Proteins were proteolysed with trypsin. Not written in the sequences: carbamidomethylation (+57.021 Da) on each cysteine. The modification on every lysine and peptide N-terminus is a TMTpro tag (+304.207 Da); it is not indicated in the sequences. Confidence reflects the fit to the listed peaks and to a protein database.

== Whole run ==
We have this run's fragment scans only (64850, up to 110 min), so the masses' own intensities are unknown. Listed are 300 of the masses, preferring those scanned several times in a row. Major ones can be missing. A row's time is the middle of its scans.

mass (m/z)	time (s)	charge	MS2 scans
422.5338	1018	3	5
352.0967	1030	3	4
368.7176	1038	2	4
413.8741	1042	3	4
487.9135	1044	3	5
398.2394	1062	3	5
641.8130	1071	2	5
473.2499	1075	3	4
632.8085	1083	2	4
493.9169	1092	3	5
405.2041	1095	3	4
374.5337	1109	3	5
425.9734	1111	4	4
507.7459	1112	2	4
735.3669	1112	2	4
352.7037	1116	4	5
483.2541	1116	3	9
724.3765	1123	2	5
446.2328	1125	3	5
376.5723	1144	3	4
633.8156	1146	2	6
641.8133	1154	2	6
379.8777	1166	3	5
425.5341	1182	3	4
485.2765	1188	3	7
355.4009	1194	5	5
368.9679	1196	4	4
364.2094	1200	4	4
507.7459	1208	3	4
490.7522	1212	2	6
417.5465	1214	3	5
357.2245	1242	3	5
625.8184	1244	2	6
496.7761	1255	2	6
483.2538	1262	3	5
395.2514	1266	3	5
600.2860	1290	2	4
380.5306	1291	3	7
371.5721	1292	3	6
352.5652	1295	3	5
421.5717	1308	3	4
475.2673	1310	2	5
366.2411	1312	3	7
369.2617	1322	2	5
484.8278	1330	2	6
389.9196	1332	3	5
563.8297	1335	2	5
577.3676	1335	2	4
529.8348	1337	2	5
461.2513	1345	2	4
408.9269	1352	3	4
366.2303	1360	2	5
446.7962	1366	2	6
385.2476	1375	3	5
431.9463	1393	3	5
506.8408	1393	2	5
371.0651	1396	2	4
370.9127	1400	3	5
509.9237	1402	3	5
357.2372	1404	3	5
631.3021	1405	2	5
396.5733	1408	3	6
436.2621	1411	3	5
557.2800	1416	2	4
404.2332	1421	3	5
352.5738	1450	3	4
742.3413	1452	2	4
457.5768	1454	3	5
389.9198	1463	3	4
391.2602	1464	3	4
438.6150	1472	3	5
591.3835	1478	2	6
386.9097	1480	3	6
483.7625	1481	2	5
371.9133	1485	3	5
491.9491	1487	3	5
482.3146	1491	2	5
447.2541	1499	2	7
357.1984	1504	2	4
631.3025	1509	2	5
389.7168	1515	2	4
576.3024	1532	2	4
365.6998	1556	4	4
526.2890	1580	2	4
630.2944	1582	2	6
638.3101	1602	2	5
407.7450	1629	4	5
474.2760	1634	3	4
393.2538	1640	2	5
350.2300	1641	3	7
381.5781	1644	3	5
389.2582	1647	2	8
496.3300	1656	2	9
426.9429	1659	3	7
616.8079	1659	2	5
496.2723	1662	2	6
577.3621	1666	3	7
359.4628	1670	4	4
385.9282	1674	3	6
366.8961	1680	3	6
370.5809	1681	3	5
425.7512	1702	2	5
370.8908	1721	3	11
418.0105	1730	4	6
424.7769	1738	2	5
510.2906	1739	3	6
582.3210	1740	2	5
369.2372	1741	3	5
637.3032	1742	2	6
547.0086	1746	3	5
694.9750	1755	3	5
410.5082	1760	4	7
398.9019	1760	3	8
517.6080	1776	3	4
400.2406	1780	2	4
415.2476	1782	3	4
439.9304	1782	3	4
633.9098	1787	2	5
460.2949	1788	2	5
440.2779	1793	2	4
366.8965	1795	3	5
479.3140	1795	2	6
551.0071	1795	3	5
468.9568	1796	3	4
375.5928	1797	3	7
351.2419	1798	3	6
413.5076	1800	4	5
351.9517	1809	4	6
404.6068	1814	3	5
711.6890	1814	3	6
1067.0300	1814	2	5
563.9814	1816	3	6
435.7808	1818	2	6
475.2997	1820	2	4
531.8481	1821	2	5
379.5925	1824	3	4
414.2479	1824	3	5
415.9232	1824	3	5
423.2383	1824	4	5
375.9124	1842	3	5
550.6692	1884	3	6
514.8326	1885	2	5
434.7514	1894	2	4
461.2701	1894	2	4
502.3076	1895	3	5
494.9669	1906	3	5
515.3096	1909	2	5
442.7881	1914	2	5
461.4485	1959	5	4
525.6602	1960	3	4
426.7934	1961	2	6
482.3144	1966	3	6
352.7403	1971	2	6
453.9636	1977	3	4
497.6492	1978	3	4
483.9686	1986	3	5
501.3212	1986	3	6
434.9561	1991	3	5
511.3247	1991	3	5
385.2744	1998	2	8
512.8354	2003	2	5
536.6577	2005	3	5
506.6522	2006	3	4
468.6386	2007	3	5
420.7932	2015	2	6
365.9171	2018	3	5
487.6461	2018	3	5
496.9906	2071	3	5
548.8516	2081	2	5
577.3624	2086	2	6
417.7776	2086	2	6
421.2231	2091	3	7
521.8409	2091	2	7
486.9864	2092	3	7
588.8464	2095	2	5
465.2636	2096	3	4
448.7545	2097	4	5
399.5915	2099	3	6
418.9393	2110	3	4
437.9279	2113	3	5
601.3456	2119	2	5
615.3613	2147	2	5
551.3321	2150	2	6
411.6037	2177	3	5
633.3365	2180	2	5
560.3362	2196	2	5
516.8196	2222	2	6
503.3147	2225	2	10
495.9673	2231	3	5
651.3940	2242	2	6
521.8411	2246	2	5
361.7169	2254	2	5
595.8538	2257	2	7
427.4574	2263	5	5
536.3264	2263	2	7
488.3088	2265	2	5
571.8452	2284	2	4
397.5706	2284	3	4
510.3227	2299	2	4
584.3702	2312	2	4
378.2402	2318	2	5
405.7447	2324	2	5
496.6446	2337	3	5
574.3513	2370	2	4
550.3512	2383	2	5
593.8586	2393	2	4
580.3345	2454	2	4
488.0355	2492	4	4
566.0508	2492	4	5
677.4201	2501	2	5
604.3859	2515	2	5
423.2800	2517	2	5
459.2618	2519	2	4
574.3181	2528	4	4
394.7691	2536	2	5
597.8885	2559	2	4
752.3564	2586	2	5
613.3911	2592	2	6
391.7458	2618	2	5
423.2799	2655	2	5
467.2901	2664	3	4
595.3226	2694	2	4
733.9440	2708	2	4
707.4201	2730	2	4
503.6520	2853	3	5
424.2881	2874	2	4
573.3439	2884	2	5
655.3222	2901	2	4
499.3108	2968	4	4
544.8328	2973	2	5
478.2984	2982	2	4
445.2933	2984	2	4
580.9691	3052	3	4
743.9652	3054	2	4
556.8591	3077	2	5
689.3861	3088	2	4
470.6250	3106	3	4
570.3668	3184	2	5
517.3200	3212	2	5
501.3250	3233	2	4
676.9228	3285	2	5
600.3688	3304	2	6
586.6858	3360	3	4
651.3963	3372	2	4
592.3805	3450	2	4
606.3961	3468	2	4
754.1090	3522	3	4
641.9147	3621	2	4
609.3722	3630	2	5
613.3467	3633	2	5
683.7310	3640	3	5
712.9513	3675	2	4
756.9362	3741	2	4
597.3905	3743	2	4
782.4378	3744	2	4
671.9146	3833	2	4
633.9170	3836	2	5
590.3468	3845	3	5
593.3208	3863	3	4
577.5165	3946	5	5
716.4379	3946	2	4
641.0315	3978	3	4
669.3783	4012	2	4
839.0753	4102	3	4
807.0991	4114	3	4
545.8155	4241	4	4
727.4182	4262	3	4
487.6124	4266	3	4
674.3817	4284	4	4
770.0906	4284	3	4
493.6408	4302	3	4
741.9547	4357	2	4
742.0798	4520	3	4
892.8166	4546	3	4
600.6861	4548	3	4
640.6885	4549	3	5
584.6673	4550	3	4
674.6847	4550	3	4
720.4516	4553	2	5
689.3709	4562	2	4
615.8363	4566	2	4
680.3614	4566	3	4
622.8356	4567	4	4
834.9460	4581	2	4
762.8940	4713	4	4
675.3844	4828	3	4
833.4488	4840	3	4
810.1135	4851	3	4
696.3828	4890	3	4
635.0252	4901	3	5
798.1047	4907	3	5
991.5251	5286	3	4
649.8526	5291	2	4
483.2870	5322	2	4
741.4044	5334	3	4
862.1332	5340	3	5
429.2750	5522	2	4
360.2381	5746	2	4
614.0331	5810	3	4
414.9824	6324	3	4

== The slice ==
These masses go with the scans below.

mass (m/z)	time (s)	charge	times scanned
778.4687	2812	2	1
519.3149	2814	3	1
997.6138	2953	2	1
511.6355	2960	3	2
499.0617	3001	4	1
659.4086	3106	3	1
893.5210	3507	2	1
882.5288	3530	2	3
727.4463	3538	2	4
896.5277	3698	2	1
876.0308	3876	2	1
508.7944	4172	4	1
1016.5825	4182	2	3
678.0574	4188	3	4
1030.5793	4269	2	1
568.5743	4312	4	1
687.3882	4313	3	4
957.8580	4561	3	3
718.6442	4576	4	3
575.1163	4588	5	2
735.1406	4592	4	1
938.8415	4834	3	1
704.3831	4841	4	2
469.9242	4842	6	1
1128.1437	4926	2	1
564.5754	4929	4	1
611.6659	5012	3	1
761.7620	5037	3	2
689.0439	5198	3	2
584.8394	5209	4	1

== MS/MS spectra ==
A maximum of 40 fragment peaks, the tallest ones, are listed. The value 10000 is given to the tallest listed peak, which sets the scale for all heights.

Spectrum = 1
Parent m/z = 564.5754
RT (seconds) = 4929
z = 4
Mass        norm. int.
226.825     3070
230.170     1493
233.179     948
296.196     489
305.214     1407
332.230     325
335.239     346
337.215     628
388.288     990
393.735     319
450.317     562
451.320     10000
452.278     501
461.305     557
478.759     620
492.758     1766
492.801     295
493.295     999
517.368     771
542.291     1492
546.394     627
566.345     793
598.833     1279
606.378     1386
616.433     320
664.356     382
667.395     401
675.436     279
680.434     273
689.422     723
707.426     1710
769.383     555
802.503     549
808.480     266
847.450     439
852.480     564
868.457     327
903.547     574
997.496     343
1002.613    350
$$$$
Peak identities:
ion	m/z
y1 +K	451.32
y4 +DEI	808.48
b2 +ST	493.30
b3 +L	606.38
b4 +T	707.43
b6 +PV	903.55
b7 +V	1002.61
y2-H2O	546.39
y3-H2O	675.44
internal-PVV	296.20
intact tag	305.21
Sequence: STLTPVVISNMDEIK
Match confidence: almost certain

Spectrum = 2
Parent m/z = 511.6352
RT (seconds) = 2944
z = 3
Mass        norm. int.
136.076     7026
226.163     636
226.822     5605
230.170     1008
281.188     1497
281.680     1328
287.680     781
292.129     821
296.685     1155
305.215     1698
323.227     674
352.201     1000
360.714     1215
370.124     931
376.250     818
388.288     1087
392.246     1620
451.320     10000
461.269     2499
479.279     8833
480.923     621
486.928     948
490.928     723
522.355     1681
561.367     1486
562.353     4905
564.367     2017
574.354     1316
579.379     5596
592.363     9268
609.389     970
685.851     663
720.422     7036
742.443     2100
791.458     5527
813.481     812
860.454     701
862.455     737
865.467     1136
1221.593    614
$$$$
Peak identities:
ion	m/z
y1 +K	451.32
y1^2	226.16
y2 +Q	579.38
y3 +Y	742.44
y4 +A	813.48
b1 +S	392.25
b2 +S	479.28
b3 +L	592.36
b4 +Q	720.42
b5 +A	791.46
y2-H2O	561.37
y2-NH3	562.35
y2-NH3^2	281.68
b2-H2O	461.27
b3-H2O	574.35
a3	564.37
internal-YQ	292.13
Y immonium	136.08
intact tag	305.22
Sequence: SSLQAYQK
Match confidence: almost certain

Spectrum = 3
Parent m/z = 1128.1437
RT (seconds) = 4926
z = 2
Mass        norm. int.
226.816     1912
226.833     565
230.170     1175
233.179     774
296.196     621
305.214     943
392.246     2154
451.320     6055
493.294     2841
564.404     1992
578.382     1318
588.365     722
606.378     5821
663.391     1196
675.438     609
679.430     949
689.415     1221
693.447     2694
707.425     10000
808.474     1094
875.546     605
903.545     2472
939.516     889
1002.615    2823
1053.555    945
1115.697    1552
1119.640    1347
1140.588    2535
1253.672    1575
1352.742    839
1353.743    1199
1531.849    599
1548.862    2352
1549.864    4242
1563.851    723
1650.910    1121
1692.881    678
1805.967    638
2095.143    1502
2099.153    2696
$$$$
Same neutral mass as scan 1, in a different charge state and at about the same time. Recurring here: scan 1's b2, b3, b4, b6, b7, y1 and y4.
Peak identities:
ion	m/z
y1 +K	451.32
y2 +I	564.40
y3 +E	693.45
y4 +D	808.47
y5 +M	939.52
y6 +N	1053.56
y7 +S	1140.59
y8 +I	1253.67
y9 +V	1352.74
y11 +PV	1548.86
b1 +S	392.25
b2 +T	493.29
b3 +L	606.38
b4 +T	707.43
b6 +PV	903.55
b7 +V	1002.62
b8 +I	1115.70
y3-H2O	675.44
y11-NH3	1531.85
b3-H2O	588.37
b4-H2O	689.42
a3	578.38
a4	679.43
a6	875.55
prec-NH3^2	1119.64
internal-PVV	296.20
intact tag	305.21
y9 13C	1353.74
y11 13C	1549.86
Sequence: STLTPVVISNMDEIK
Match confidence: almost certain

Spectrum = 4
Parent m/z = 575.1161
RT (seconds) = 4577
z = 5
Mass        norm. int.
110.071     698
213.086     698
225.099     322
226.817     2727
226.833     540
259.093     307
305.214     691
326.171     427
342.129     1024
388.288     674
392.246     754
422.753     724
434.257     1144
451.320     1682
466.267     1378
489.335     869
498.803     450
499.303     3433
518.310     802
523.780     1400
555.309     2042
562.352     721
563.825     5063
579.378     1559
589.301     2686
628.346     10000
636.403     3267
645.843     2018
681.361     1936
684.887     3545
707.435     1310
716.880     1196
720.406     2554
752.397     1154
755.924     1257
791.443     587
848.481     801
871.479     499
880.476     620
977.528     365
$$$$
Peak identities:
ion	m/z
y1 +K	451.32
y2 +Q	579.38
y3 +Q	707.44
y4^2 +H	422.75
y5^2 +S	466.27
y6^2 +D	523.78
y7^2 +M	589.30
y8^2 +L	645.84
y9^2 +A	681.36
y10^2 +A	716.88
y11^2 +A	752.40
b1 +E	434.26
b3^2 +MK	499.30
b4^2 +E	563.83
b5^2 +E	628.35
b6^2 +L	684.89
b7^2 +A	720.41
b8^2 +A	755.92
b9^2 +A	791.44
y2-NH3	562.35
b4-NH3^2	555.31
internal-SH	225.10
internal-EE	259.09
H immonium	110.07
intact tag	305.21
Sequence: EMKEELAAALMDSHQQK
Match confidence: almost certain

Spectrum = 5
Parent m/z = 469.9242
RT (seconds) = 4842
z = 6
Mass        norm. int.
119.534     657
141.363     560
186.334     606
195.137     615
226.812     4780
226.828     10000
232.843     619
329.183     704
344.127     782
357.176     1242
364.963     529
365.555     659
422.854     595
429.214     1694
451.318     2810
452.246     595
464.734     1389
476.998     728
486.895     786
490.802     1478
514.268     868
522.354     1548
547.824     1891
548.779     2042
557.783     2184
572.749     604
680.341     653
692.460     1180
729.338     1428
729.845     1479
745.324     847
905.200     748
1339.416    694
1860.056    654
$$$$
Peak identities:
ion	m/z
y1 +K	451.32
y2 +A	522.35
y4 +GL	692.46
b4^2	429.21
b5^2 +A	464.73
b6^2 +V	514.27
b7^2 +S	557.78
b10^2 +PMD	729.34
b7-H2O^2	548.78
internal-PMD	344.13
b10^2 13C	729.85
Sequence: HYDHAVSPMDVALDIGPGLAK
Match confidence: highly likely

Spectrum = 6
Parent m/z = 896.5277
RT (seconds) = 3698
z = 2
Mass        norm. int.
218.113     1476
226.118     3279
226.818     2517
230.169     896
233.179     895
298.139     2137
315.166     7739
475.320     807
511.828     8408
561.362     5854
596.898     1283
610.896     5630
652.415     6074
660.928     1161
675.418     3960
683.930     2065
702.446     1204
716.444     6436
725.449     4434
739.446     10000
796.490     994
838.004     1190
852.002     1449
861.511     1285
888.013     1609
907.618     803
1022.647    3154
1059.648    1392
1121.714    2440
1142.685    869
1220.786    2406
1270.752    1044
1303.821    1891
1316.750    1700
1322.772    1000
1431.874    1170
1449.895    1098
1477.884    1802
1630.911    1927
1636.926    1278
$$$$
Peak identities:
ion	m/z
y2 +QA	218.11
y3 +P	315.17
b2 +GI	475.32
b3 +K	907.62
b4 +D	1022.65
b5 +V	1121.71
b5^2	561.36
b6 +V	1220.79
b6^2	610.90
b7^2 +T[Formyl]	675.42
b8 +Q	1477.88
b8^2	739.45
b10^2 +PQ	852.00
y3-NH3	298.14
a8	1449.90
prec-NH3^2	888.01
internal-QP	226.12
Sequence: GIKDVVT[Formyl]QPQA
Match confidence: highly likely

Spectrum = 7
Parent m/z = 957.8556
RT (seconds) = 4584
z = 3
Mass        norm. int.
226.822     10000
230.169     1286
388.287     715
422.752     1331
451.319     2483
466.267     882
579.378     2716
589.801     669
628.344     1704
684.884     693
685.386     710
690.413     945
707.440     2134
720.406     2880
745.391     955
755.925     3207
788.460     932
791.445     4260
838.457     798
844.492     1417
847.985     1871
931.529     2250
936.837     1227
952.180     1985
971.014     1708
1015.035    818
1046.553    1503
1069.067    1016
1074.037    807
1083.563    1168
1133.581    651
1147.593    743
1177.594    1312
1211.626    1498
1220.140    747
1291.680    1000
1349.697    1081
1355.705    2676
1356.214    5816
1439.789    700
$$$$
Same neutral mass as scan 4, in a different charge state and at about the same time. Shared peaks include scan 4's b7^2, b8^2, b9^2, y1, y2, y3, y4^2 and y5^2.
Peak identities:
ion	m/z
y1 +K	451.32
y2 +Q	579.38
y3 +Q	707.44
y4 +H	844.49
y4^2	422.75
y5 +S	931.53
y5^2	466.27
y6 +D	1046.55
y7 +M	1177.59
b5^2	628.34
b6^2 +L	684.88
b7 +A	1439.79
b7^2	720.41
b8^2 +A	755.93
b9^2 +A	791.45
b10^2 +L	847.99
b12^2 +MD	971.01
y3-NH3	690.41
prec-NH3^3	952.18
b6^2 13C	685.39
Sequence: EMKEELAAALMDSHQQK
Match confidence: almost certain

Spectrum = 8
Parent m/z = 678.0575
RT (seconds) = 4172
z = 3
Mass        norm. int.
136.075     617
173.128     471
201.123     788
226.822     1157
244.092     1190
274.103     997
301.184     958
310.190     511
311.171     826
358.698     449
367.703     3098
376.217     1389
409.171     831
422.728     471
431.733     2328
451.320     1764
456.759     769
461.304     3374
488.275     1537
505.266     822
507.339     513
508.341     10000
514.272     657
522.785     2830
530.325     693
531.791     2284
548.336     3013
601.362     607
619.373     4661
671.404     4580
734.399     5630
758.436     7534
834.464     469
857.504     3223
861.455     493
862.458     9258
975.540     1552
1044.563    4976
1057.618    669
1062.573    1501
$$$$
Peak identities:
ion	m/z
y1 +K	451.32
y2 +G	508.34
y3 +Y	671.40
y4 +S	758.44
y5 +V	857.50
y7 +SI	1057.62
b2 +GV	461.30
b3 +S	548.34
b4 +A	619.37
b5 +D	734.40
b6 +Q	862.46
b7 +I	975.54
b8 +S	1062.57
b3-H2O	530.33
b4-H2O	601.36
b8-H2O	1044.56
a6	834.46
internal-IS-CO	173.13
internal-IS	201.12
internal-DQ	244.09
internal-SAD	274.10
Y immonium	136.08
Sequence: GVSADQISIVSYGK
Match confidence: almost certain

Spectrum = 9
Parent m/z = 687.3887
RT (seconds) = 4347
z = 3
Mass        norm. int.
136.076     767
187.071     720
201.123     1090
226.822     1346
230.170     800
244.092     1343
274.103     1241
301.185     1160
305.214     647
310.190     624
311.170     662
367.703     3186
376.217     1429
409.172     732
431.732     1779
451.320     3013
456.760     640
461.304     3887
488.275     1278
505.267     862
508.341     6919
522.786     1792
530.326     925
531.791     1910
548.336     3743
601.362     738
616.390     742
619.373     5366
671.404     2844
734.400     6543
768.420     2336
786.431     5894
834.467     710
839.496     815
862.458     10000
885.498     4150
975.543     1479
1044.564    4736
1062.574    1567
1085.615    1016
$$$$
Relative to scan 8, this peptide measures about 27.99 Da heavier. The peaks in common include scan 8's b4, b5, b6, b7, b8, y1, y2 and y3. Shifted by that mass: scan 8's y4 to 786.43, y5 to 885.50, y7 to 1085.62.
Peak identities:
ion	m/z
y1 +K	451.32
y2 +G	508.34
y3 +Y	671.40
y4 +S[Formyl]	786.43
y5 +V	885.50
y7 +SI	1085.62
b2 +GV	461.30
b3 +S	548.34
b4 +A	619.37
b5 +D	734.40
b6 +Q	862.46
b7 +I	975.54
b8 +S	1062.57
y4-H2O	768.42
b3-H2O	530.33
b4-H2O	601.36
b8-H2O	1044.56
a6	834.47
internal-AD	187.07
internal-IS	201.12
internal-DQ	244.09
internal-SAD	274.10
Y immonium	136.08
intact tag	305.21
Sequence: GVSADQISIVS[Formyl]YGK
Match confidence: highly likely

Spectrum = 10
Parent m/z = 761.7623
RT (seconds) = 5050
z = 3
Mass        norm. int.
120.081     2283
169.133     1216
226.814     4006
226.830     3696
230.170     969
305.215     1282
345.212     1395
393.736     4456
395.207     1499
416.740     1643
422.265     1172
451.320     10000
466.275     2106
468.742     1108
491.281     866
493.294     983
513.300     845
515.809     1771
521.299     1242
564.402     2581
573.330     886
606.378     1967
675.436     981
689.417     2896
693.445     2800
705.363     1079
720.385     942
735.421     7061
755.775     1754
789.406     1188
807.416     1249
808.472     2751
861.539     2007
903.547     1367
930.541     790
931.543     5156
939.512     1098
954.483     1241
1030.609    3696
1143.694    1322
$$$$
Against scan 3, this peptide measures about 27.99 Da heavier. Recurring here: that scan's b2, b3, y1, y2, y3, y4 and y5. Moved by the same mass: scan 3's b4 to 735.42, b6 to 931.54, b7 to 1030.61, b8 to 1143.69.
Peak identities:
ion	m/z
y1 +K	451.32
y2 +I	564.40
y3 +E	693.45
y4 +D	808.47
y5 +M	939.51
b2 +ST	493.29
b3 +L	606.38
b4 +T[Formyl]	735.42
b6 +PV	931.54
b7 +V	1030.61
b8 +I	1143.69
y3-H2O	675.44
a6	903.55
intact tag	305.22
Sequence: STLT[Formyl]PVVISNMDEIK
Match confidence: highly likely

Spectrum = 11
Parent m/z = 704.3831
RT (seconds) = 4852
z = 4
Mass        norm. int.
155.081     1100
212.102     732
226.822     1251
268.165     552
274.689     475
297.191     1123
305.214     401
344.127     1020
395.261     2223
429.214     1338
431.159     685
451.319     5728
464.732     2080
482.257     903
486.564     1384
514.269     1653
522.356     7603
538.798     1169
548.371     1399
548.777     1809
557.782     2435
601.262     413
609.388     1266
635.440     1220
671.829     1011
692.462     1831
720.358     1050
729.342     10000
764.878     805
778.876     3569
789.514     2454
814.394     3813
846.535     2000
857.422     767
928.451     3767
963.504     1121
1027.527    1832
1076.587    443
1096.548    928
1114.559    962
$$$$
Same neutral mass as scan 5, at another charge and at about the same time. The peaks in common include that scan's b4^2, b5^2, b6^2, b7^2, b10^2, y1, y2 and y4.
Peak identities:
ion	m/z
y1 +K	451.32
y2 +A	522.36
y3 +L	635.44
y4 +G	692.46
y5 +P	789.51
y5^2	395.26
y6 +G	846.54
b3 +HYD	720.36
b4 +H	857.42
b4^2	429.21
b5 +A	928.45
b5^2	464.73
b6 +V	1027.53
b6^2	514.27
b7 +S	1114.56
b7^2	557.78
b9^2 +PM	671.83
b10^2 +D	729.34
b10^3	486.56
b11^2 +V	778.88
b12^2 +A	814.39
b7-H2O	1096.55
b7-H2O^2	548.78
internal-GP	155.08
internal-GPG	212.10
internal-IGP	268.17
internal-PMD	344.13
internal-SPMD	431.16
intact tag	305.21
Sequence: HYDHAVSPMDVALDIGPGLAK
Match confidence: almost certain

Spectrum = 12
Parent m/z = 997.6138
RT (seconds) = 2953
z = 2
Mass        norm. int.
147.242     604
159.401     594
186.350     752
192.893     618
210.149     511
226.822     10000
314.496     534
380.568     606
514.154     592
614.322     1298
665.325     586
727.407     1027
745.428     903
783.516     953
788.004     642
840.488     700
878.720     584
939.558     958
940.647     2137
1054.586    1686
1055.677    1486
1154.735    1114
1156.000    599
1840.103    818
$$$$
Peak identities:
ion	m/z
y3 +GKK	940.65
y4 +N[Deamidated]	1055.68
y5 +V	1154.74
y9^2	788.00
b3 +DGH	614.32
b4 +L	727.41
b5 +I	840.49
b6 +V	939.56
b7 +N[Deamidated]	1054.59
Sequence: DGHLIVN[Deamidated]GKK
Match confidence: almost certain

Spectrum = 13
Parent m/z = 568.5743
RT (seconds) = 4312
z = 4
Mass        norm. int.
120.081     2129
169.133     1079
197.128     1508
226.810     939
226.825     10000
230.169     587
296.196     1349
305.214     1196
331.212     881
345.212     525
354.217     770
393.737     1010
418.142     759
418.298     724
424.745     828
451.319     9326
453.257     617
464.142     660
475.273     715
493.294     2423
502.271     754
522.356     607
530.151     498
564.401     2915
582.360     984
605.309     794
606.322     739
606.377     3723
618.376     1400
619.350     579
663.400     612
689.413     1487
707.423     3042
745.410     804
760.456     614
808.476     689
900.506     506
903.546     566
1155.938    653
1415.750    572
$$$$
Compared with scan 3, the neutral mass is about 16.00 Da heavier. Recurring here: scan 3's b2, b3, b4, b6, y1, y2 and y4.
Peak identities:
ion	m/z
y1 +K	451.32
y2 +I	564.40
y4 +DE	808.48
b2 +ST	493.29
b3 +L	606.38
b4 +T	707.42
b6 +PV	903.55
b4-H2O	689.41
internal-PVV	296.20
internal-SNM[Oxidation]D	464.14
intact tag	305.21
Sequence: STLTPVVISNM[Oxidation]DEIK
Match confidence: almost certain

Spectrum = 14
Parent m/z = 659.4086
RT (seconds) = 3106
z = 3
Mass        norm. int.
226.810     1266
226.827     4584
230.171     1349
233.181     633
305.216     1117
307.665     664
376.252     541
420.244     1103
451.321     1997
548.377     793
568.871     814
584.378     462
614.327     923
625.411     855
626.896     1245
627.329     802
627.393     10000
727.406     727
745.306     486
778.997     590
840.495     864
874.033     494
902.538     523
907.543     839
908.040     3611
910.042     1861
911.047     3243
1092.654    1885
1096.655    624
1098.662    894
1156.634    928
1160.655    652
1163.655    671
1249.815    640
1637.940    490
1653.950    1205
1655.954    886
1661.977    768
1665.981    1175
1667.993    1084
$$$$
Relative to scan 12, the neutral mass is about 18.01 Da lighter. The peaks in common include that scan's b3, b4 and b5. Moved by the same mass, divided by the ion's charge: scan 12's y9^2 to 779.00.
Peak identities:
ion	m/z
y1 +K	451.32
y5^2	568.87
y6 +I	1249.82
y6^2	625.41
y9^2 +GHL	779.00
b1 +D	420.24
b3 +GH	614.33
b3^2	307.67
b4 +L	727.41
b5 +I	840.50
intact tag	305.22
Sequence: DGHLIVN[Ammonia-loss]GKK
Match confidence: more likely than not

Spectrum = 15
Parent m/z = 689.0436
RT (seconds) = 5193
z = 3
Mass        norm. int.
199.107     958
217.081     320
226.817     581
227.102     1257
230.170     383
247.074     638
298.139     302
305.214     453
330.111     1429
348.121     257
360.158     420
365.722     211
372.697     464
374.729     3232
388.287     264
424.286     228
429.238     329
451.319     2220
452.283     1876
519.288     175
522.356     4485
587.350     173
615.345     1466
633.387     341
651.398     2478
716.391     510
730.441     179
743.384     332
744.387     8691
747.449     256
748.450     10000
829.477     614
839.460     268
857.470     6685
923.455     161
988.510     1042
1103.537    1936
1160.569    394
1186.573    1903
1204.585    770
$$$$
Peak identities:
ion	m/z
y1 +K	451.32
y2 +A	522.36
y3 +E	651.40
y4 +P	748.45
y4^2	374.73
b1 +F	452.28
b2 +Y	615.35
b3 +E	744.39
b4 +I	857.47
b5 +M	988.51
b6 +D	1103.54
b7 +T	1204.59
y3-H2O	633.39
y4-H2O	730.44
y4-H2O^2	365.72
b4-H2O	839.46
b7-H2O	1186.57
a1	424.29
a2	587.35
a3	716.39
a4	829.48
internal-PE-CO	199.11
internal-DT	217.08
internal-PE	227.10
internal-MD	247.07
internal-PEA	298.14
internal-MDT-H2O	330.11
internal-MDT	348.12
internal-IMD	360.16
intact tag	305.21
Sequence: FYEIMDTIPEAK
Match confidence: almost certain

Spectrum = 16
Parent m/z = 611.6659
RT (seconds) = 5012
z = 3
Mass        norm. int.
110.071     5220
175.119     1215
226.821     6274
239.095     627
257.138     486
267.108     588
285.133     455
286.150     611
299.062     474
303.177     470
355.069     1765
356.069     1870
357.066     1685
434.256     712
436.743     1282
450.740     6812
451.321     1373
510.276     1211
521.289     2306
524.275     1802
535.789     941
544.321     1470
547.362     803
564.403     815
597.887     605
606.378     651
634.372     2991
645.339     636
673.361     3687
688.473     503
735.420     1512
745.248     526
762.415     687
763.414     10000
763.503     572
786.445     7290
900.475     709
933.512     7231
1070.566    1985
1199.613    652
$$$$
Peak identities:
ion	m/z
y1 +R	175.12
y2 +Q	303.18
y4 +QL	544.32
y5 +E	673.36
y6 +I	786.45
y7 +F	933.51
y8 +H	1070.57
y8^2	535.79
y9 +E	1199.61
b1 +E	434.26
b2 +S	521.29
b3 +L	634.37
b4 +E	763.41
b5 +H	900.48
b5^2	450.74
b6^2 +F	524.28
b8^2 +IE	645.34
y2-NH3	286.15
a3	606.38
a4	735.42
internal-HF-CO	257.14
internal-EH	267.11
internal-HF	285.13
H immonium	110.07
Sequence: ESLEHFIEQLQR
Match confidence: almost certain

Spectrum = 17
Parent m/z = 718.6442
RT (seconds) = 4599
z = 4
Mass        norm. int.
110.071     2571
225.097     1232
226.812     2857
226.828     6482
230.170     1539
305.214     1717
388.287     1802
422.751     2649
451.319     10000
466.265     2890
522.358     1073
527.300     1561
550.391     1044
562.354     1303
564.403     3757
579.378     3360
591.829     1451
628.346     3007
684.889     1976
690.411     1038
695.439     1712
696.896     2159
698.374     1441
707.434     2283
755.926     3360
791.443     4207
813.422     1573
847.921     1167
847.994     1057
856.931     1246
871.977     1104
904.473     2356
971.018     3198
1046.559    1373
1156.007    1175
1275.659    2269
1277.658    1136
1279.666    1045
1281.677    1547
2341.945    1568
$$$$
Same neutral mass as scan 7, at another charge and at about the same time. Shared peaks include scan 7's b10^2, b12^2, y1, y2, y3, y4^2, y5^2 and y6.
Peak identities:
ion	m/z
y1 +K	451.32
y2 +Q	579.38
y3 +Q	707.43
y4^2 +H	422.75
y5^2 +S	466.27
y6 +D	1046.56
b5^2	628.35
b6^2 +L	684.89
b8^2 +AA	755.93
b9^2 +A	791.44
b10^2 +L	847.99
b12^2 +MD	971.02
y2-NH3	562.35
y3-NH3	690.41
internal-SH	225.10
H immonium	110.07
intact tag	305.21
Sequence: EMKEELAAALMDSHQQK
Match confidence: almost certain

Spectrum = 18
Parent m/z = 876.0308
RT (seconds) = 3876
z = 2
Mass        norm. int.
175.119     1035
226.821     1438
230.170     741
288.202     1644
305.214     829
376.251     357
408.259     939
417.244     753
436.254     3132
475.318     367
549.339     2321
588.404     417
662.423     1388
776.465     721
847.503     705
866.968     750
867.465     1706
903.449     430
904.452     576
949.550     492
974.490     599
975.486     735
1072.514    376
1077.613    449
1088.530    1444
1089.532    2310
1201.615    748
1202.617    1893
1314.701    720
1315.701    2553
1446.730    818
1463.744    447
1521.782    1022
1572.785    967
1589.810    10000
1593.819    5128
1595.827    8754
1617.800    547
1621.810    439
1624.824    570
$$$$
Peak identities:
ion	m/z
b1 +A	376.25
b2 +V	475.32
b3 +L	588.40
intact tag	305.21
Sequence: AVLVAGGVEAEK
Match confidence: highly likely
Probable co-eluting peptide: MLINATQQEELR/2 at m/z 875.48, with y1 175.12, y2 288.20, y3 417.24, b2 549.34, b3 662.42, b4 776.47, b5 847.50, y7 903.45, y8 974.49, y9 1088.53, y10 1201.62, y11 1314.70

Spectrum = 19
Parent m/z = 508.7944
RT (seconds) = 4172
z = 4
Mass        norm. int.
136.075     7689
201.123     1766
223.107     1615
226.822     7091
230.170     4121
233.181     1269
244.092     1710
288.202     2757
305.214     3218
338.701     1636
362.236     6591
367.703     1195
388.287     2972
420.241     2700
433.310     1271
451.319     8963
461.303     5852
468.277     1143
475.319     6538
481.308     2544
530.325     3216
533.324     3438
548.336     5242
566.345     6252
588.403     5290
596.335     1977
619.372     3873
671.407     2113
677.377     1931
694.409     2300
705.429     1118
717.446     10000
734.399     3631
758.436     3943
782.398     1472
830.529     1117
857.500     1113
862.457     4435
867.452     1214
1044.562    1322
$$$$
Same neutral mass as scan 8, at another charge and at about the same time. Recurring here: scan 8's b3, b4, b5, b6, y1, y3, y4 and y5.
Peak identities:
ion	m/z
y1 +K	451.32
y3 +YG	671.41
y4 +S	758.44
y5 +V	857.50
b1 +G	362.24
b2 +V	461.30
b3 +S	548.34
b4 +A	619.37
b5 +D	734.40
b6 +Q	862.46
b3-H2O	530.33
b8-H2O	1044.56
a2	433.31
internal-IS	201.12
internal-DQ	244.09
Y immonium	136.08
intact tag	305.21
Sequence: GVSADQISIVSYGK
Match confidence: almost certain

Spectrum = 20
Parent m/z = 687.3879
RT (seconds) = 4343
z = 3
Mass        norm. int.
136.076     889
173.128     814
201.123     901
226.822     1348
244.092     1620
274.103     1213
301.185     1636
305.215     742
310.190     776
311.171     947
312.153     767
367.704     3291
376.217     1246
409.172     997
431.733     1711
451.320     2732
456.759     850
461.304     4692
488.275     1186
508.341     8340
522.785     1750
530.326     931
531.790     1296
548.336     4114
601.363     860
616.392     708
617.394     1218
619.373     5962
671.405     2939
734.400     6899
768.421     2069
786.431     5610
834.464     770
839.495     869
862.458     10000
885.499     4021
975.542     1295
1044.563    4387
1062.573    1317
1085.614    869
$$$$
Same precursor as scan 9 and at about the same time. The peaks in common include scan 9's b7, b8, y1, y2, y3, y4, y5 and y7.
Peak identities:
ion	m/z
y1 +K	451.32
y2 +G	508.34
y3 +Y	671.41
y4 +S[Formyl]	786.43
y5 +V	885.50
y7 +SI	1085.61
b2 +GV	461.30
b3 +S	548.34
b4 +A	619.37
b5 +D	734.40
b6 +Q	862.46
b7 +I	975.54
b8 +S	1062.57
y4-H2O	768.42
b3-H2O	530.33
b4-H2O	601.36
b8-H2O	1044.56
a6	834.46
internal-IS-CO	173.13
internal-IS	201.12
internal-DQ	244.09
internal-SAD	274.10
Y immonium	136.08
intact tag	305.22
Sequence: GVSADQISIVS[Formyl]YGK
Match confidence: highly likely

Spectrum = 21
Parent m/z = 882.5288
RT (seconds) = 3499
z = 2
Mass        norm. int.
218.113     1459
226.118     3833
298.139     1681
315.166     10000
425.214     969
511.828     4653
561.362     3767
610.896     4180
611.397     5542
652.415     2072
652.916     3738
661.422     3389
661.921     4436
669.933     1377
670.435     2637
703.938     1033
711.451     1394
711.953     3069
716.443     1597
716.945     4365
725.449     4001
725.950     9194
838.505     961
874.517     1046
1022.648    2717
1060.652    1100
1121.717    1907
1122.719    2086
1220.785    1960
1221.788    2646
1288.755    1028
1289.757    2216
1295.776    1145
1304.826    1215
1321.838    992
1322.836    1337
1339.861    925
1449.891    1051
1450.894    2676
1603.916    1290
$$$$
Against scan 6, the neutral mass is about 28.00 Da lighter. The peaks in common include scan 6's b4, b5, b5^2, b6, b6^2, y2 and y3. Moved by the same mass, divided by the ion's charge: that scan's b7^2 to 661.42, b8 to 1449.89, b8^2 to 725.45.
Peak identities:
ion	m/z
y2 +QA	218.11
y3 +P	315.17
b4	1022.65
b5 +V	1121.72
b5^2	561.36
b6 +V	1220.79
b6^2	610.90
b7 +T	1321.84
b7^2	661.42
b8 +Q	1449.89
b8^2	725.45
y3-NH3	298.14
y4-H2O	425.21
b7-H2O^2	652.42
b8-H2O^2	716.44
internal-QP	226.12
b6^2 13C	611.40
b7^2 13C	661.92
b5 13C	1122.72
b6 13C	1221.79
b7 13C	1322.84
Sequence: GIKDVVTQPQA
Match confidence: almost certain

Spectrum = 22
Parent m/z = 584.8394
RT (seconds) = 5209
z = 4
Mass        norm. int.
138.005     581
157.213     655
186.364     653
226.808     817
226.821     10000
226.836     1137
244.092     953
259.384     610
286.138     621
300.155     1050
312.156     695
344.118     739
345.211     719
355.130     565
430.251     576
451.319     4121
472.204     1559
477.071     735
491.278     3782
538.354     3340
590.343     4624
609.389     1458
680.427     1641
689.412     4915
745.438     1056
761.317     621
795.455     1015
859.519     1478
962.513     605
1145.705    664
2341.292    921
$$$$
Peak identities:
ion	m/z
y1 +K	451.32
y2 +S	538.35
y3 +A	609.39
y4 +A	680.43
y5 +D	795.46
b2 +AD	491.28
b3 +V	590.34
b4 +V	689.41
b6 +LG	859.52
internal-GLD	286.14
internal-LDA	300.16
internal-DNN	344.12
Sequence: ADVVLGLDNNLLDAASK
Match confidence: almost certain

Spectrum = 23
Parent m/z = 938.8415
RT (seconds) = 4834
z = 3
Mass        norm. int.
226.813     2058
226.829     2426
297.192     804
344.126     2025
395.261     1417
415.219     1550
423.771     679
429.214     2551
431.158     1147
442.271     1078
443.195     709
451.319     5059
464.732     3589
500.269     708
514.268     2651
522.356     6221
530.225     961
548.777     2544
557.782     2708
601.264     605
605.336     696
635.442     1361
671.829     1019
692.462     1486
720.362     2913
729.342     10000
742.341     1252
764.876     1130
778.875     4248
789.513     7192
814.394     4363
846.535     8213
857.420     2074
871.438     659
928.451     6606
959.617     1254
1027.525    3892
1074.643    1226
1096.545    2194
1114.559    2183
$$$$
The same neutral mass as scan 11, at another charge and at about the same time. Recurring here: that scan's b12^2, y1, y2, y3, y4, y5, y5^2 and y6.
Peak identities:
ion	m/z
y1 +K	451.32
y2 +A	522.36
y3 +L	635.44
y4 +G	692.46
y5 +P	789.51
y5^2	395.26
y6 +G	846.54
y6^2	423.77
y7 +I	959.62
y8 +D	1074.64
b1 +H	442.27
b2 +Y	605.34
b3 +D	720.36
b4 +H	857.42
b4^2	429.21
b5 +A	928.45
b5^2	464.73
b6 +V	1027.53
b6^2	514.27
b7 +S	1114.56
b7^2	557.78
b9^2 +PM	671.83
b10^2 +D	729.34
b11^2 +V	778.88
b12^2 +A	814.39
b7-H2O	1096.55
b7-H2O^2	548.78
internal-PMD	344.13
internal-SPMD	431.16
internal-PMDV	443.20
Sequence: HYDHAVSPMDVALDIGPGLAK
Match confidence: almost certain

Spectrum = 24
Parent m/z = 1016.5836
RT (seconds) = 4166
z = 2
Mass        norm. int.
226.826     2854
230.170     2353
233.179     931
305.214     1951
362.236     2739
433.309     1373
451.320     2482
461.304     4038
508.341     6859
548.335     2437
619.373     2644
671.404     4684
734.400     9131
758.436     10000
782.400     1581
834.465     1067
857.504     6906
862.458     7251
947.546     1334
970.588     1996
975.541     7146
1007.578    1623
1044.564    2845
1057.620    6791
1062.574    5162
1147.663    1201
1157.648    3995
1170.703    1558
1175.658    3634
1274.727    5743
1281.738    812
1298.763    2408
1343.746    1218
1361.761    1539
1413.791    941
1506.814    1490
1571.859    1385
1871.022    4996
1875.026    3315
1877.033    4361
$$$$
The same neutral mass as scan 8, at another charge and at about the same time. The peaks in common include that scan's b7, b8, y1, y2, y3, y4, y5 and y7.
Peak identities:
ion	m/z
y1 +K	451.32
y2 +G	508.34
y3 +Y	671.40
y4 +S	758.44
y5 +V	857.50
y6 +I	970.59
y7 +S	1057.62
y8 +I	1170.70
y9 +Q	1298.76
y10 +D	1413.79
y12 +SA	1571.86
b1 +G	362.24
b2 +V	461.30
b3 +S	548.34
b4 +A	619.37
b5 +D	734.40
b6 +Q	862.46
b7 +I	975.54
b8 +S	1062.57
b9 +I	1175.66
b10 +V	1274.73
b11 +S	1361.76
y9-NH3	1281.74
b8-H2O	1044.56
b9-H2O	1157.65
b11-H2O	1343.75
b12-H2O	1506.81
a2	433.31
a6	834.47
a7	947.55
a9	1147.66
prec-H2O^2	1007.58
intact tag	305.21
Sequence: GVSADQISIVSYGK
Match confidence: almost certain

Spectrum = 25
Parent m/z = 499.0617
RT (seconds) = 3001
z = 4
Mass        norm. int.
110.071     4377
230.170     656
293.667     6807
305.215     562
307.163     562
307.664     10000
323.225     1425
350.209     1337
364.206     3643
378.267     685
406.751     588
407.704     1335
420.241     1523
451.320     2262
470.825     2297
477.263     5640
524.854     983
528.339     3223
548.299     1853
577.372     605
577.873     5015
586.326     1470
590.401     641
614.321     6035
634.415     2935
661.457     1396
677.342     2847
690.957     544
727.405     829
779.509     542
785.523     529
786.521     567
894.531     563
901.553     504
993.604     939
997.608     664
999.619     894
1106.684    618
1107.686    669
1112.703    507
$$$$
Peak identities:
ion	m/z
y1 +K	451.32
y3^2 +GK	470.83
b1 +D	420.24
b2 +G	477.26
b3 +H	614.32
b3^2	307.66
b4 +L	727.41
b4^2	364.21
a3	586.33
H immonium	110.07
intact tag	305.22
Sequence: DGHLIVNGKK
Match confidence: highly likely

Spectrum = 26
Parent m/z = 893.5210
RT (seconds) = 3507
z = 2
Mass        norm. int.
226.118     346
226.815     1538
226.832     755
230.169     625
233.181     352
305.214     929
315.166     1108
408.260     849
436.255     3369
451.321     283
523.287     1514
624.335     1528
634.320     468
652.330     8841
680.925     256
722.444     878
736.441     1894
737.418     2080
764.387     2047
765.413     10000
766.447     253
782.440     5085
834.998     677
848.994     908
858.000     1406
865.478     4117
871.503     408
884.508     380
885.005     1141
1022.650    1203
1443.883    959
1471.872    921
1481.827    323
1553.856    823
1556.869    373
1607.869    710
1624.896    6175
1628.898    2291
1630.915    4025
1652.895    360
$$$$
Peak identities: no ion series assigned
Sequence: no confident match

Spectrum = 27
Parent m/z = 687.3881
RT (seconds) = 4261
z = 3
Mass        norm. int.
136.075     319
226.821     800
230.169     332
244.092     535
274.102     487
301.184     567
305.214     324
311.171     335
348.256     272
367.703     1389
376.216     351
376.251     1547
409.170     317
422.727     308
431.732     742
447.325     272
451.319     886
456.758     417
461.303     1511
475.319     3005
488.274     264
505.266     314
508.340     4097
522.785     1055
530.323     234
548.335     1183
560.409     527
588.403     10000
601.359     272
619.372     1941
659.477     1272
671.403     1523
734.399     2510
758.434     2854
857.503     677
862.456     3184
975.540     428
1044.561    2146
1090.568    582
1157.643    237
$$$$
The same precursor as scan 20. A modification may sit on another residue here, which would move the fragments between the two sites. Shared peaks include scan 20's b3, b4, b5, b6, b7, y1, y2 and y3.
Peak identities:
ion	m/z
y1 +K	451.32
y2 +G	508.34
y3 +Y	671.40
y4 +S	758.43
y5 +V	857.50
b2 +GV	461.30
b3 +S	548.34
b4 +A	619.37
b5 +D	734.40
b6 +Q	862.46
b7 +I	975.54
b8 +S[Formyl]	1090.57
b3-H2O	530.32
b4-H2O	601.36
internal-DQ	244.09
internal-SAD	274.10
Y immonium	136.08
intact tag	305.21
Sequence: GVSADQIS[Formyl]IVSYGK
Match confidence: highly likely

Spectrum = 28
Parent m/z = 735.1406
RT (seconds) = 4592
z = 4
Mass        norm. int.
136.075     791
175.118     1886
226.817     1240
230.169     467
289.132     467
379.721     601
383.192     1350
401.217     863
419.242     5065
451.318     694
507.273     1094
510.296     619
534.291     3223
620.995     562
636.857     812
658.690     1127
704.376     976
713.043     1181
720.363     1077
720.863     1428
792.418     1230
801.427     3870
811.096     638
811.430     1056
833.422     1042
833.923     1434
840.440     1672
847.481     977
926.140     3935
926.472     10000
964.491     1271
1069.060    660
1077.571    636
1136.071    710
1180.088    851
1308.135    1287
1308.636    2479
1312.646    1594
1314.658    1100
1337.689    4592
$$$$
Peak identities:
ion	m/z
y1 +R	175.12
y3 +IM	419.24
y6 +GLD	704.38
y7 +P	801.43
y7^2	401.22
y8 +Y	964.49
y9 +L	1077.57
y11 +PY	1337.69
y14^2 +GRD	833.42
y18^3	811.10
b2 +SD	507.27
b6^2	636.86
b9^3 +GRD	534.29
b11^3 +PY	621.00
b12^3 +L	658.69
b13^2 +Y	1069.06
b13^3	713.04
b17^3	840.44
y2-NH3	289.13
b9-NH3^2	792.42
internal-PGLD	383.19
Y immonium	136.08
y18^3 13C	811.43
y14^2 13C	833.92
Sequence: SDKFGEGRDPYLYPGLDIMR
Match confidence: almost certain

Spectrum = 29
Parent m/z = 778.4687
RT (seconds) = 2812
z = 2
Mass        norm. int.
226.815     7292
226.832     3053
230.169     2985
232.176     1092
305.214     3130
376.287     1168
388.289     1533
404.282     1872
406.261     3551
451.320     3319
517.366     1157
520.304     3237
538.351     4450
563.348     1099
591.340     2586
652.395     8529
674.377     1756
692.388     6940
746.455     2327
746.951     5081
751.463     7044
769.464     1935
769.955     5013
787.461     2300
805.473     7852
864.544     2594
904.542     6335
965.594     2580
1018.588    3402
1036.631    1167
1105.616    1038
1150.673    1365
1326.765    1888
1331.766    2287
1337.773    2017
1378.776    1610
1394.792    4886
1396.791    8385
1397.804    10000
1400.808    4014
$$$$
Peak identities:
ion	m/z
y1 +K	451.32
y2 +S	538.35
y3 +N	652.40
y4 +V	751.46
y5 +I	864.54
y6 +T	965.59
y7 +A	1036.63
y8 +N	1150.67
b1 +T	406.26
b2 +N	520.30
b3 +A	591.34
b4 +T	692.39
b5 +I	805.47
b6 +V	904.54
b7 +N	1018.59
b8 +S	1105.62
b4-H2O	674.38
b5-H2O	787.46
a3	563.35
prec-H2O^2	769.46
prec-NH3^2	769.96
intact tag	305.21
Sequence: TNATIVNSK
Match confidence: almost certain

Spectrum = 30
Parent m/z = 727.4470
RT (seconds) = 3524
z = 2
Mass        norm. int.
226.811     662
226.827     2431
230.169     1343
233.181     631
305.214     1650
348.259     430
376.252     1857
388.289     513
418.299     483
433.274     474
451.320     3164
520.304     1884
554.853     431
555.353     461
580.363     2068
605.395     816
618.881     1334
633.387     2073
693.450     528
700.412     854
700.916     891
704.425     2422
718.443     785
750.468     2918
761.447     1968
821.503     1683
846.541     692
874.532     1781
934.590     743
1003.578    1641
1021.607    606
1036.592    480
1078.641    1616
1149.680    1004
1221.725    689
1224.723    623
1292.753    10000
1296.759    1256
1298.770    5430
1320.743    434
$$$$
Peak identities:
ion	m/z
y1 +K	451.32
y2 +E	580.36
y3 +I	693.45
y4 +G	750.47
y5 +A	821.50
y6 +L	934.59
y8 +GS	1078.64
b1 +A	376.25
b2 +G	433.27
b3 +S	520.30
b4 +L	633.39
b5 +A	704.43
b6 +G	761.45
b7 +I	874.53
b8 +E	1003.58
a1	348.26
a4	605.40
a7	846.54
prec-H2O^2	718.44
intact tag	305.21
Sequence: AGSLAGIEK
Match confidence: almost certain

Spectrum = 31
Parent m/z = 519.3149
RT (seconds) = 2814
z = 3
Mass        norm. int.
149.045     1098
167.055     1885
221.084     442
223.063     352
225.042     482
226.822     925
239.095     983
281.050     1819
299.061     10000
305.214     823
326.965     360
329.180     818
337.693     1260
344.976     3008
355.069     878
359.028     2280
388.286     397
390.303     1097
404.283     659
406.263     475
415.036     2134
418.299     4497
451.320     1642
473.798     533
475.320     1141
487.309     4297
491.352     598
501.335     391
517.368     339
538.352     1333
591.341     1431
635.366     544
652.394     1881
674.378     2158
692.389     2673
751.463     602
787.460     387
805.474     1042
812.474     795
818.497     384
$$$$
The same neutral mass as scan 29, at another charge and at about the same time. Recurring here: scan 29's b1, b3, b4, b5, y1, y2, y3 and y4.
Peak identities:
ion	m/z
y1 +K	451.32
y2 +S	538.35
y3 +N	652.39
y4 +V	751.46
b1 +T	406.26
b3 +NA	591.34
b4 +T	692.39
b5 +I	805.47
y3-NH3	635.37
b4-H2O	674.38
b5-H2O	787.46
intact tag	305.21
Sequence: TNATIVNSK
Match confidence: almost certain

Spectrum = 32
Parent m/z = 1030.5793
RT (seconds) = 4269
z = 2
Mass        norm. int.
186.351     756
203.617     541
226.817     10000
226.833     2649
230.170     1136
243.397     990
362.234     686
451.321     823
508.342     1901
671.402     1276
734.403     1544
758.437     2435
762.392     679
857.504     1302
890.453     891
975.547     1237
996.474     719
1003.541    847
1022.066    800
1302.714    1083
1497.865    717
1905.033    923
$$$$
The same neutral mass as scan 9, at another charge. A modification may sit on another residue here, which would move the fragments between the two sites. The peaks in common include that scan's y1, y2 and y3.
Peak identities:
ion	m/z
y1 +K	451.32
y2 +G	508.34
y3 +Y	671.40
y4 +S	758.44
y5 +V	857.50
b1 +G	362.23
b5	762.39
b6 +Q	890.45
b7 +I	1003.54
b10 +SIV	1302.71
y11-NH3^2	734.40
a7	975.55
prec-NH3^2	1022.07
Sequence: GVS[Formyl]ADQISIVSYGK
Match confidence: more likely than not
Other possibilities: GVSADQIS[Formyl]IVSYGK (less likely)
Localization is not certain.

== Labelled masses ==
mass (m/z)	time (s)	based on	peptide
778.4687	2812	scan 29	TNATIVNSK
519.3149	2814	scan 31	TNATIVNSK
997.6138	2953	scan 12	DGHLIVN[Deamidated]GKK
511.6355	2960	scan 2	SSLQAYQK
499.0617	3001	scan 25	DGHLIVNGKK
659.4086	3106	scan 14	DGHLIVN[Ammonia-loss]GKK (uncertain)
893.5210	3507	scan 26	not assigned
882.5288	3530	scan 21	GIKDVVTQPQA
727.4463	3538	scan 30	AGSLAGIEK
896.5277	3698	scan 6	GIKDVVT[Formyl]QPQA
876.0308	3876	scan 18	AVLVAGGVEAEK
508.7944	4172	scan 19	GVSADQISIVSYGK
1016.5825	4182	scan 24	GVSADQISIVSYGK
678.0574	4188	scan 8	GVSADQISIVSYGK
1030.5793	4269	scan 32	GVS[Formyl]ADQISIVSYGK (uncertain)
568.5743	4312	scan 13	STLTPVVISNM[Oxidation]DEIK
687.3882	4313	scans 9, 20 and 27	GVSADQISIVS[Formyl]YGK
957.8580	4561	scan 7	EMKEELAAALMDSHQQK
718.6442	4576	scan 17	EMKEELAAALMDSHQQK
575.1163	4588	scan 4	EMKEELAAALMDSHQQK
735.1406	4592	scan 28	SDKFGEGRDPYLYPGLDIMR
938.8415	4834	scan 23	HYDHAVSPMDVALDIGPGLAK
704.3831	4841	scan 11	HYDHAVSPMDVALDIGPGLAK
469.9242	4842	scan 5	HYDHAVSPMDVALDIGPGLAK
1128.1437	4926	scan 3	STLTPVVISNMDEIK
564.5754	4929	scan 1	STLTPVVISNMDEIK
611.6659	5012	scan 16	ESLEHFIEQLQR
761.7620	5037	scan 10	STLT[Formyl]PVVISNMDEIK
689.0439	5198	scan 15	FYEIMDTIPEAK
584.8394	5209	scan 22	ADVVLGLDNNLLDAASK